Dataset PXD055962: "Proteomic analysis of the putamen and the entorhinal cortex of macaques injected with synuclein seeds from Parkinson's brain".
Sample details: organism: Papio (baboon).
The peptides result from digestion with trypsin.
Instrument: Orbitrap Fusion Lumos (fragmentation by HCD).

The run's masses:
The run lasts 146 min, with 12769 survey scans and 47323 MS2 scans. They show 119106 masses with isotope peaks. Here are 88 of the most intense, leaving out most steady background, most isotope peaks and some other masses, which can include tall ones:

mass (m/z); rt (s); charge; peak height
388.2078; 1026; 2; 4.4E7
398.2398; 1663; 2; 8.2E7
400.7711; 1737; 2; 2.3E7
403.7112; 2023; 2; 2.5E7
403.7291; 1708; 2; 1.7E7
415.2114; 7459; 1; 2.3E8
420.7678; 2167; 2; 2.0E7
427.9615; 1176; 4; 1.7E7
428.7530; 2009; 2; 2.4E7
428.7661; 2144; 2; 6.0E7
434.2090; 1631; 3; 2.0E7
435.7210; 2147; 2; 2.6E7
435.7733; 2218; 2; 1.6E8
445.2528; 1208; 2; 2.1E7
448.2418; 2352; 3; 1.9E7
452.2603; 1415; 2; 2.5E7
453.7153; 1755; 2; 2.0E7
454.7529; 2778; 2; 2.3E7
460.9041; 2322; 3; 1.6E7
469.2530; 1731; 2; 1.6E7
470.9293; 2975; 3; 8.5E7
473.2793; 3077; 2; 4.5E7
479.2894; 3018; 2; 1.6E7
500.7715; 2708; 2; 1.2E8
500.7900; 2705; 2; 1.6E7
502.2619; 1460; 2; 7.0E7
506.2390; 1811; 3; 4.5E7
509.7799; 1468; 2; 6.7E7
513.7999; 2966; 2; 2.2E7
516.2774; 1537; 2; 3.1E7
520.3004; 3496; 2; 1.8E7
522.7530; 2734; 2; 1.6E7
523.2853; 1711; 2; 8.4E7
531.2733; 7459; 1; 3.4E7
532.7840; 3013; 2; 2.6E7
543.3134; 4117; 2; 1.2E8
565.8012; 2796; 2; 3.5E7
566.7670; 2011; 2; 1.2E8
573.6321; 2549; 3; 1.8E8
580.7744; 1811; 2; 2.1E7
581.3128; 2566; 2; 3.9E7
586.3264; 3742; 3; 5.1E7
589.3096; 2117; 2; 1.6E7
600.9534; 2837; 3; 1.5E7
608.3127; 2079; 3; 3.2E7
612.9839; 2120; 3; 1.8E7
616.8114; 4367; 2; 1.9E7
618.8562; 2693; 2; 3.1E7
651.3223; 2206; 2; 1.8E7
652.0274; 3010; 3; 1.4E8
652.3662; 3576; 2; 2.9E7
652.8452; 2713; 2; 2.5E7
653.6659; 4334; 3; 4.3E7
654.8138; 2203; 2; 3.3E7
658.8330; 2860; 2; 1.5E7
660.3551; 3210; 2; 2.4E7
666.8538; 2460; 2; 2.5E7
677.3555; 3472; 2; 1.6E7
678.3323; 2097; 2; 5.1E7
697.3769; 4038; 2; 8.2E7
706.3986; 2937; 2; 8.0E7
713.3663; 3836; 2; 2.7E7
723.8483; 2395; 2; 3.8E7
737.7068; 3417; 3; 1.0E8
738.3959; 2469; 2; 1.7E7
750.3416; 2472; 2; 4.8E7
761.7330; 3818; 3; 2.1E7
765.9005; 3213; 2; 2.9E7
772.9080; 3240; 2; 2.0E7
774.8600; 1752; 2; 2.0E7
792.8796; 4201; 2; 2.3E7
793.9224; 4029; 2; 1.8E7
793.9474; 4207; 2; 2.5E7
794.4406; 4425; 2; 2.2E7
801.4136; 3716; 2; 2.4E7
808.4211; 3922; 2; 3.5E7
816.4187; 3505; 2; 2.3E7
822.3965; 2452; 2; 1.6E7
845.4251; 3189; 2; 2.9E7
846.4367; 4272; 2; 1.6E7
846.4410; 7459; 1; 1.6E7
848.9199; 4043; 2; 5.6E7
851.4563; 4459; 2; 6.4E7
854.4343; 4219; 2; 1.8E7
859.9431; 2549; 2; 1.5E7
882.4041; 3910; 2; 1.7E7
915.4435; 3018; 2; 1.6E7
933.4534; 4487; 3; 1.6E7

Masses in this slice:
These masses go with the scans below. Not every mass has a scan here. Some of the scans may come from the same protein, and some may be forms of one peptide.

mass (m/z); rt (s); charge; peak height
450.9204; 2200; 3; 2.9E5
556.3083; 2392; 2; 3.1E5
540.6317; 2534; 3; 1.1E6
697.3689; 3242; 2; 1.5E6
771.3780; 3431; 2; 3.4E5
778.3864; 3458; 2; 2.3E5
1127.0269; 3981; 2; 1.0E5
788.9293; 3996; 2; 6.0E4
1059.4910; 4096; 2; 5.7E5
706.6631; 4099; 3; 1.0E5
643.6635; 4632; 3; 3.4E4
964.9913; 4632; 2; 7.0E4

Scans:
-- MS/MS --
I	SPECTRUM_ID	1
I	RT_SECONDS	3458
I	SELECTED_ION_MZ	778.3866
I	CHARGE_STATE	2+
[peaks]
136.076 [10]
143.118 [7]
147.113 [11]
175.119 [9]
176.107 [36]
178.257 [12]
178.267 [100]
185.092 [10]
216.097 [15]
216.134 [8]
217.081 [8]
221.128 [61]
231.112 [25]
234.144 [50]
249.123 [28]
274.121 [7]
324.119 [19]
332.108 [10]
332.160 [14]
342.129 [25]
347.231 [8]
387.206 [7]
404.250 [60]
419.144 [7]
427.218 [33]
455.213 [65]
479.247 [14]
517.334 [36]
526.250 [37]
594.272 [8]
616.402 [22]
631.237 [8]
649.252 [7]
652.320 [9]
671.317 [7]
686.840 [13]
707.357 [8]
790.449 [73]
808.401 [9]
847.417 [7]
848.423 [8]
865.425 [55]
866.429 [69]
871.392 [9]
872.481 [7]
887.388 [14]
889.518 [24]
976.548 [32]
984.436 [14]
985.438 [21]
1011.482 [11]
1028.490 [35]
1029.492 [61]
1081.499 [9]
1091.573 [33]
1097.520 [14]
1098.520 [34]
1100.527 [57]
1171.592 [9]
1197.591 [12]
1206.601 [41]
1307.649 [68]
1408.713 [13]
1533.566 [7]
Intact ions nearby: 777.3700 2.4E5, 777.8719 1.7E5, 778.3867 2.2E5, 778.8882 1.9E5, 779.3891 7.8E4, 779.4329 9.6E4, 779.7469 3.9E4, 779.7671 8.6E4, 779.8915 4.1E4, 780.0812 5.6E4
Peaks accounted for:
147.113  y1 +K
234.144  y2 +S
347.231  y3 +I
404.250  y4 +G
517.334  y5 +L
616.402  y6 +V
790.449  y7 +C(+71.04)
889.518  y8 +V
976.548  y9 +S
1091.573  y10 +D
1206.601  y11 +D
1307.649  y12 +T
249.123  b2 +FT
216.134  y2-18
872.481  y8-17
231.112  b2-18
332.160  b3-18
221.128  a2
332.108  internal-TDD
387.206  internal-C(+71.04)VL
Candidates:
- FTTDDSVC(+71.04)VLGISK [0.90]

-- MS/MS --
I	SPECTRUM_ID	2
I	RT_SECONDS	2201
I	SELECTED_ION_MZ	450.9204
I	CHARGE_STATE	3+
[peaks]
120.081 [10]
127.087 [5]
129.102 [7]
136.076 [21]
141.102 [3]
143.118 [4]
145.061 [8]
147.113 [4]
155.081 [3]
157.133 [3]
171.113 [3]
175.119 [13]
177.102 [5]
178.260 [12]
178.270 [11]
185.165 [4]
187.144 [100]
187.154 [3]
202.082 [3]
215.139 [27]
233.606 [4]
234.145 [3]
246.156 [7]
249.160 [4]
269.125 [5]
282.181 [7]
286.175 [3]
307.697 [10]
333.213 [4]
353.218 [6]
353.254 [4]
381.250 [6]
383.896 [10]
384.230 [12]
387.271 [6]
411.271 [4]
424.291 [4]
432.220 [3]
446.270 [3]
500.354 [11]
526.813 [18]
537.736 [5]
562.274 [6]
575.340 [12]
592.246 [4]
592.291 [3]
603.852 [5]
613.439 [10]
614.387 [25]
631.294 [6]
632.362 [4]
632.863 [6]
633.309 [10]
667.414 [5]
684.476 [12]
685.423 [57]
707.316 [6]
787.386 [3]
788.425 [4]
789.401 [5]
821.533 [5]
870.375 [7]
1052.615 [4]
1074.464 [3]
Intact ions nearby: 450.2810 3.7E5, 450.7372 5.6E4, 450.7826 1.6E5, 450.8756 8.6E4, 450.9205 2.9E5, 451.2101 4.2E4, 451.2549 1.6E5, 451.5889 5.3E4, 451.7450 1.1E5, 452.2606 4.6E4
Peaks accounted for:
175.119  y1 +R
387.271  y3 +LV
500.354  y4 +L
613.439  y5 +L
684.476  y6 +A
821.533  y7 +H
411.271  y7^2+
1052.615  y10 +GSS
526.813  y10^2+
575.340  y11^2+ +P
383.896  y11^3+
603.852  y12^2+ +G
632.362  y13^2+ +G
145.061  b2 +SG
202.082  b3 +G
446.270  y8-17^2+
269.125  internal-GGPG
384.230  y11^3+ iso1
632.863  y13^2+ iso1
Candidates:
- SGGPGSSHALLLVR [0.99]
Probably co-isolated: TIAPALVSK (2+, m/z 450.28): y1 147.113, b2 215.139, y2 234.145, b3 286.175, y3 333.213, y6 614.387, y7 685.423

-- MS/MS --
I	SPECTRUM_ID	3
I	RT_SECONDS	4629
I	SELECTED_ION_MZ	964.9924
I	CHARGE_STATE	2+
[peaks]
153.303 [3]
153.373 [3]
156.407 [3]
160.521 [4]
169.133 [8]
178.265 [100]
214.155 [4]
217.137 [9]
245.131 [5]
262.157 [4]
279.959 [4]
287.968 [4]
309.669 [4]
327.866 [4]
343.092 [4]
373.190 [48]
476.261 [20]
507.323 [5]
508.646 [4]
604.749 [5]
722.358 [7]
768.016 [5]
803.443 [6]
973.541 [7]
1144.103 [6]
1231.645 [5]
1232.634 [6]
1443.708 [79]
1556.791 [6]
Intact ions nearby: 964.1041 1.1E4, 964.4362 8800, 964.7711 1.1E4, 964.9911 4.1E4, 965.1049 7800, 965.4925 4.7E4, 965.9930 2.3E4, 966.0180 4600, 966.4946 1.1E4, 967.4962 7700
Peaks accounted for:
476.261  y4
803.443  y7 +VID
973.541  y9 +GI
1443.708  y13
722.358  y13^2+
1556.791  y14 +I
245.131  b2 +LM
373.190  b3 +Q
217.137  a2
Candidates:
- LMQIPDEEGIVIDGFPR [0.90]

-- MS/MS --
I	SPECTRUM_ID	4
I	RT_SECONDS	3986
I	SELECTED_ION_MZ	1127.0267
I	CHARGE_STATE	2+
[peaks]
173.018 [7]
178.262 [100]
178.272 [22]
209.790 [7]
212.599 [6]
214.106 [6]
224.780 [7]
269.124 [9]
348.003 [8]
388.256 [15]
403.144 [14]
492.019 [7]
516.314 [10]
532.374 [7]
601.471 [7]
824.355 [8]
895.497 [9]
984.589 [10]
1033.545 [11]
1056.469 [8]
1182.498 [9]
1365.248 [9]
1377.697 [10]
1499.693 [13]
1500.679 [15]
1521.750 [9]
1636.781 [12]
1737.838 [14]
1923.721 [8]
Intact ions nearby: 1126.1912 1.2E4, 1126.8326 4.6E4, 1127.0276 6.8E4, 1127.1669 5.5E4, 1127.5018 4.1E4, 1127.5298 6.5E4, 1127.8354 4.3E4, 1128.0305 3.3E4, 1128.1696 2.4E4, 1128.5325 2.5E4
Peaks accounted for:
388.256  y3 +LQK
516.314  y4 +Q
984.589  y9
1377.697  y12 +YDD
1521.750  y14 +GS
1636.781  y15 +D
1737.838  y16 +T
403.144  b4
Candidates:
- SAEDLTDGSYDDVLNAAQLQK [0.90]

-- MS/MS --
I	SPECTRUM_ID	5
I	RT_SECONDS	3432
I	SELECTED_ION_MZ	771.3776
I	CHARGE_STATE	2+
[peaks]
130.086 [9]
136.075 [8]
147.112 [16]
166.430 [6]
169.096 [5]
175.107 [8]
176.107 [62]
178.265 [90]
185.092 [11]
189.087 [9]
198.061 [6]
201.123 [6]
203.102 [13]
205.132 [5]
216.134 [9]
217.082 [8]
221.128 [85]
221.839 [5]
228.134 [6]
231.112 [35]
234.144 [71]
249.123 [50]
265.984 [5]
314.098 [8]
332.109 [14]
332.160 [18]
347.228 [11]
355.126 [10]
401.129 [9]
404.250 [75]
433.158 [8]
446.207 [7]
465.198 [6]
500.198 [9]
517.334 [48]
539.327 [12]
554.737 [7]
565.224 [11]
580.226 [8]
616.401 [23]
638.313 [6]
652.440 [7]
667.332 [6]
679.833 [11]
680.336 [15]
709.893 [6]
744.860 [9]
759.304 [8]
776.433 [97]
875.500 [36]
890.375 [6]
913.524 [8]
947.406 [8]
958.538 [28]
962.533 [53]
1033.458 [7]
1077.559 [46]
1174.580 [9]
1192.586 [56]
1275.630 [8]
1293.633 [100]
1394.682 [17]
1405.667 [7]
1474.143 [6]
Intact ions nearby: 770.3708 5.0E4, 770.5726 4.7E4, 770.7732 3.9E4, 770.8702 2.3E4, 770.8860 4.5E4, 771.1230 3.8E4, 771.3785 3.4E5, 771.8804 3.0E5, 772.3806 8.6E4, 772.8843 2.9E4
Relative to scan 1, this peptide measures about 14.02 Da lighter. The peaks in common include that scan's b2, y1, y2, y3, y4, y5 and y6. Moved by the same mass: scan 1's y7 to 776.433, y8 to 875.500, y9 to 962.533, y10 to 1077.559, y11 to 1192.586.
Peaks accounted for:
147.112  y1 +K
234.144  y2 +S
347.228  y3 +I
404.250  y4 +G
517.334  y5 +L
616.401  y6 +V
776.433  y7 +C(+57.02)
875.500  y8 +V
962.533  y9 +S
1077.559  y10 +D
1192.586  y11 +D
1293.633  y12 +T
1394.682  y13 +T
249.123  b2 +FT
465.198  b4 +TD
580.226  b5 +D
130.086  y1-17
216.134  y2-18
1174.580  y11-18
1275.630  y12-18
638.313  y12-18^2+
231.112  b2-18
332.160  b3-18
221.128  a2
175.107  internal-TT-28
185.092  internal-TT-18
189.087  internal-TD-28
201.123  internal-IS
203.102  internal-TT
217.082  internal-TD
314.098  internal-TDD-18
332.109  internal-TDD
433.158  internal-TTDD
446.207  internal-SVC(+57.02)V
Candidates:
- FTTDDSVC(+57.02)VLGISK [0.99]

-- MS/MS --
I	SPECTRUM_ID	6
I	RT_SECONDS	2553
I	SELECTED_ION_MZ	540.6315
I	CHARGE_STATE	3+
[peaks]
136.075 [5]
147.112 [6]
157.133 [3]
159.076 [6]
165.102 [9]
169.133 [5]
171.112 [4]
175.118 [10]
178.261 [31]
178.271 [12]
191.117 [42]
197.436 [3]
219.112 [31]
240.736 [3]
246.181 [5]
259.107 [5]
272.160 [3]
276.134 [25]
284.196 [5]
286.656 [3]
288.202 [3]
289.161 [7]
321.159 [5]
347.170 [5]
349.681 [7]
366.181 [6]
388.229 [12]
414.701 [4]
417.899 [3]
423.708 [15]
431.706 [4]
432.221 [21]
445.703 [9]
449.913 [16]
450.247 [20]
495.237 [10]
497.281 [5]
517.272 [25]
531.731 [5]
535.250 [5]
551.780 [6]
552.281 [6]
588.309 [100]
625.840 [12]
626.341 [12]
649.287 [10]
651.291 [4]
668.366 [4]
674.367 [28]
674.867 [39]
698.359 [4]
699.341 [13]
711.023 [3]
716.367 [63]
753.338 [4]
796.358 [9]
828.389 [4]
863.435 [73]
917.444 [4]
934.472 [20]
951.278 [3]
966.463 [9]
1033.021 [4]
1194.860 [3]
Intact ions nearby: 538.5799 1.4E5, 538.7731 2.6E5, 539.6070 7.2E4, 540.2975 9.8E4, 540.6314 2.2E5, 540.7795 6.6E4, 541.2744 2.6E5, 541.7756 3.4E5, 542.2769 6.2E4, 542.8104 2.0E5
Peaks accounted for: none
Candidates: not identified
Some peaks fit a peptide that may have been co-isolated: FAFQAEVNR (2+, m/z 541.27): y1 175.118, b2 219.112, y2 289.161, b3 366.181, y3 388.229, y4 517.272, y5 588.309, y6 716.367, y7 863.435, y8 934.472

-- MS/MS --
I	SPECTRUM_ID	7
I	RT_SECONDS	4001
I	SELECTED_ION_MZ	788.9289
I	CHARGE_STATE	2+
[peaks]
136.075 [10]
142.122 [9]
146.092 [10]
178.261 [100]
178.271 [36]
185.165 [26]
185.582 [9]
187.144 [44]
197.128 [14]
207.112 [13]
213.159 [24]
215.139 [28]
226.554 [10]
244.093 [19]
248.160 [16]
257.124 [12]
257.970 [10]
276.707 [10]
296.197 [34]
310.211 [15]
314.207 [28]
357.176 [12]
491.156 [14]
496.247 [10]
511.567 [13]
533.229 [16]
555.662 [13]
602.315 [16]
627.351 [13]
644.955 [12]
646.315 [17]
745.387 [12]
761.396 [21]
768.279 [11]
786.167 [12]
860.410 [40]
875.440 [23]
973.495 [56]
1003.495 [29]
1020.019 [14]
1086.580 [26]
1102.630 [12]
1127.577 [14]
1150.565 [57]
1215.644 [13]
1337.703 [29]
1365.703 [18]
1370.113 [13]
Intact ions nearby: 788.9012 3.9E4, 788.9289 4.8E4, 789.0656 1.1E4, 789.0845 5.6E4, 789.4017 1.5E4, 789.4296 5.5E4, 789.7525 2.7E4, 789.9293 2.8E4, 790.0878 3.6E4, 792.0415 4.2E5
Peaks accounted for:
761.396  y6
875.440  y7 +N
1003.495  y8 +Q
1150.565  y9 +F
213.159  b2 +VL
314.207  b3 +T
296.197  b3-18
185.165  a2
Candidates:
- VLTLFQNINNC(+57.02)LK [0.99]

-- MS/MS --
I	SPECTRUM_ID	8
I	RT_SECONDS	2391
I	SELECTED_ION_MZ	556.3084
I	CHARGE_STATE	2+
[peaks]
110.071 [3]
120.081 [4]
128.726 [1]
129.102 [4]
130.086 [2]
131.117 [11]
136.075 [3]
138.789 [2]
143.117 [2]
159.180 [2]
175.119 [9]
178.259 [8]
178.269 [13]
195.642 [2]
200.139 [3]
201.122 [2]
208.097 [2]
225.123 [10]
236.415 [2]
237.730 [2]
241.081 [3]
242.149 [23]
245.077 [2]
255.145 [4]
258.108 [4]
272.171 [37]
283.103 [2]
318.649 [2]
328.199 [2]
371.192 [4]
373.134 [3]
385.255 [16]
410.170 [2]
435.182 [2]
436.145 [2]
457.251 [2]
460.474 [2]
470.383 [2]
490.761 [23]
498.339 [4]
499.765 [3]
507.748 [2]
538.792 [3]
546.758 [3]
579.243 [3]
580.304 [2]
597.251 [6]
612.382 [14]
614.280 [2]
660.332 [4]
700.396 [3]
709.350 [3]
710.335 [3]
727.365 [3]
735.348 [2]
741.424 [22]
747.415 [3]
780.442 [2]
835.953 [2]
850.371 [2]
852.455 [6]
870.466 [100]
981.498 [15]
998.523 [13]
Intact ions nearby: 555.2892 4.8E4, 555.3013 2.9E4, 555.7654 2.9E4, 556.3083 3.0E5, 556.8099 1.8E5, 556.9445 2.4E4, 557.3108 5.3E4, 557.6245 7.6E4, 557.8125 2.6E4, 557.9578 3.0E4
Peaks accounted for:
175.119  y1 +R
272.171  y2 +P
385.255  y3 +I
498.339  y4 +I
612.382  y5 +N
741.424  y6 +E
870.466  y7 +E
998.523  y8 +Q
499.765  y8^2+
242.149  b2 +IQ
371.192  b3 +E
614.280  b5 +EN
727.365  b6 +I
255.145  y2-17
852.455  y7-18
981.498  y8-17
490.761  y8-18^2+
225.123  b2-17
597.251  b5-17
709.350  b6-18
710.335  b6-17
258.108  internal-QE
373.134  internal-EEN
Candidates:
- IQEENIIPR [0.99]

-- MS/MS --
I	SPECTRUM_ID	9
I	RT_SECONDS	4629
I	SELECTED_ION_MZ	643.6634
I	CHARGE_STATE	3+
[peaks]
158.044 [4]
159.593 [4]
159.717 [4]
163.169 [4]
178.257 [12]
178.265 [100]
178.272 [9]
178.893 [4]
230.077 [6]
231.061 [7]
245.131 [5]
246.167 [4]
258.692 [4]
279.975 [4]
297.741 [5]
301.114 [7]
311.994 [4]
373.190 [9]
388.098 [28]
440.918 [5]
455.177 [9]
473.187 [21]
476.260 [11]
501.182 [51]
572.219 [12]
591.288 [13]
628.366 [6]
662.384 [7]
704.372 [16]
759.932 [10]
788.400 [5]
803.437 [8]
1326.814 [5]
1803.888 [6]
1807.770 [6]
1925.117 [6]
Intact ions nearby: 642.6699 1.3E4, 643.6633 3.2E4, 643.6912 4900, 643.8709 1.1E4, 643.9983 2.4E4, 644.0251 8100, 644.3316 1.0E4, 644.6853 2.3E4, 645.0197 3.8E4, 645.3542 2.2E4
Same neutral mass as scan 3, in a different charge state and at about the same time. The peaks in common include that scan's b2, b3, y4 and y7.
Peaks accounted for:
476.260  y4
591.288  y5 +D
704.372  y6 +I
803.437  y7 +V
245.131  b2 +LM
373.190  b3 +Q
Candidates:
- LMQIPDEEGIVIDGFPR [0.90]

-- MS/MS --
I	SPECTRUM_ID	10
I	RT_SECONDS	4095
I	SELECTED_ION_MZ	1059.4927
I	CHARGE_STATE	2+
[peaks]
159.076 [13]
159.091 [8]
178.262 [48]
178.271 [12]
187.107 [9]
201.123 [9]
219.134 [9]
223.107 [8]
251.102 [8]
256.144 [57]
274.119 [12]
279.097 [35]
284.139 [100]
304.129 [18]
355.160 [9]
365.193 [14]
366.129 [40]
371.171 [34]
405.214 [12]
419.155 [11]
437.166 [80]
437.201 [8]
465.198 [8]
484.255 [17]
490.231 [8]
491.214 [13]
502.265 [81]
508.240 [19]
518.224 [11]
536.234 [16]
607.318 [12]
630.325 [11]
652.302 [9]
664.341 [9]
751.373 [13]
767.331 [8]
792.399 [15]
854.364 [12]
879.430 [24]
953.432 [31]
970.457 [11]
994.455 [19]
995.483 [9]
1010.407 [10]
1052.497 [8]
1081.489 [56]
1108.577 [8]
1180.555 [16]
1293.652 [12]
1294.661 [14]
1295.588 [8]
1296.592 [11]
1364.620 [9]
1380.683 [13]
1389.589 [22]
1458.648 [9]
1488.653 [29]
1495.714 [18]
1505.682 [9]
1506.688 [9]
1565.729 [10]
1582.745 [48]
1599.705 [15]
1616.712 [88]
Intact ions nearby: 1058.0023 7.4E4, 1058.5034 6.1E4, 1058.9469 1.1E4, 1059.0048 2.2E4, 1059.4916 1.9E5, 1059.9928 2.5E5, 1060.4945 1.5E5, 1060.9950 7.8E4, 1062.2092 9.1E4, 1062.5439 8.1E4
Peaks accounted for:
219.134  y2 +SI
405.214  y3 +W
502.265  y4 +P
630.325  y5 +Q
995.483  y8 +EHV
1108.577  y9 +L
1293.652  y11 +GQ
1380.683  y12 +S
1495.714  y13 +D
1582.745  y14 +S
159.076  b2 +AS
437.166  b4 +YD
536.234  b5 +V
1010.407  b10
1389.589  b13 +LEH
1488.653  b14 +V
1616.712  b15 +Q
201.123  y2-18
484.255  y4-18
1565.729  y14-17
304.129  b3-18
419.155  b4-18
518.224  b5-18
508.240  a5
187.107  internal-VS
223.107  internal-SY-28
251.102  internal-SY
256.144  internal-PW-28
274.119  internal-WS
279.097  internal-YD
284.139  internal-PW
365.193  internal-HVQ
366.129  internal-SYD
371.171  internal-PWS
465.198  internal-SYDV
159.091  immonium W
1294.661  y11 iso1
Candidates:
- ASYDVSDSGQLEHVQPWSI [0.99]

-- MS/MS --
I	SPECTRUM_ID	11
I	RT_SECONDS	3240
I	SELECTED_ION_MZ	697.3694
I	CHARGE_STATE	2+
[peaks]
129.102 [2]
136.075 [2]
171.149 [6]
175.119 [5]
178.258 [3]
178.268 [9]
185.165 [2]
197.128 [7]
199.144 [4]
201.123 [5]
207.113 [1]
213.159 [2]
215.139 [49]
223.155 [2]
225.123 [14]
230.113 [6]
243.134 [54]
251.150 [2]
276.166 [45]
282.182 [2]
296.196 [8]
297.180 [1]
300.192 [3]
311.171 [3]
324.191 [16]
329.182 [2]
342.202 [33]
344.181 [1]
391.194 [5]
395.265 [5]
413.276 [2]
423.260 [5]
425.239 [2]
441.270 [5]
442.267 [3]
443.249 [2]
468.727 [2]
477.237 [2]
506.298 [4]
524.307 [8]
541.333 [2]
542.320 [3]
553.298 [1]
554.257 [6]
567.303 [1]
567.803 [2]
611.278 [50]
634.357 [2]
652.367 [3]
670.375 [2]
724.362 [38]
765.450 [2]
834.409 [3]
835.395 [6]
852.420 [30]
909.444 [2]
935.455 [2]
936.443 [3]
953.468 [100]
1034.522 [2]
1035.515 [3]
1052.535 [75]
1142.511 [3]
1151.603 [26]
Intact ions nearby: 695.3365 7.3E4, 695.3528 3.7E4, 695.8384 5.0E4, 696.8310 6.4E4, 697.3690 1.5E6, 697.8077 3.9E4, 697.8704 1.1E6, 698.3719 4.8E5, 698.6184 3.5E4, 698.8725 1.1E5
Peaks accounted for:
175.119  y1 +R
276.166  y2 +T
391.194  y3 +D
554.257  y4 +Y
611.278  y5 +G
724.362  y6 +L
852.420  y7 +Q
953.468  y8 +T
477.237  y8^2+
1052.535  y9 +V
1151.603  y10 +V
243.134  b2 +EL
342.202  b3 +V
441.270  b4 +V
542.320  b5 +T
670.375  b6 +Q
834.409  y7-18
835.395  y7-17
935.455  y8-18
936.443  y8-17
468.727  y8-17^2+
1034.522  y9-18
1035.515  y9-17
567.303  y10-18^2+
225.123  b2-18
324.191  b3-18
423.260  b4-18
524.307  b5-18
652.367  b6-18
765.450  b7-18
215.139  a2
413.276  a4
171.149  internal-VV-28
185.165  internal-LV-28
199.144  internal-VV
201.123  internal-VT
213.159  internal-LV
230.113  internal-TQ
282.182  internal-VVT-18
300.192  internal-VVT
311.171  internal-VTQ-18
329.182  internal-VTQ
442.267  internal-VTQL
136.075  immonium Y
567.803  y10-18^2+ iso1
Candidates:
- ELVVTQLGYDTR [0.99]

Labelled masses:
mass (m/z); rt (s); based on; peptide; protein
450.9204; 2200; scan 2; SGGPGSSHALLLVR; LRPPRC
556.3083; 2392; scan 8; IQEENIIPR; LRPPRC
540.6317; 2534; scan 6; not assigned; -
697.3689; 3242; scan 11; ELVVTQLGYDTR; PFKP
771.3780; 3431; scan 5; FTTDDSVC(+57.02)VLGISK; PFKP
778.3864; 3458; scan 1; FTTDDSVC(+71.04)VLGISK; PFKP
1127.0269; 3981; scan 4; SAEDLTDGSYDDVLNAAQLQK; ARMC10
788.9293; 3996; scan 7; VLTLFQNINNC(+57.02)LK; ARMC10
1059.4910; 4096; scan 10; ASYDVSDSGQLEHVQPWSI; PFKP
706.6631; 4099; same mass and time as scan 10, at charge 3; ASYDVSDSGQLEHVQPWSI; PFKP
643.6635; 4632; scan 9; LMQIPDEEGIVIDGFPR; AK5
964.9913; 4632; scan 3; LMQIPDEEGIVIDGFPR; AK5

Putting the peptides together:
- Scans 1, 5, 10 and 11: 3 peptides of ATP-dependent 6-phosphofructokinase (PFKP, A0A8I5MY08, Papio anubis). These scans cover residues 252-263, 724-737 and 779-797 of its 797 residues.
- Scans 2 and 8: 2 peptides of Leucine-rich PPR motif-containing protein, mitochondrial (LRPPRC, A0A096N260, Papio anubis). These scans cover residues 179-192 and 1045-1053 of its 1461 residues.
- Scans 4 and 7: 2 peptides of Armadillo repeat-containing protein 10 (ARMC10, A0A096MZP9, Papio anubis). These scans cover residues 45-65 and 245-257 of its 308 residues.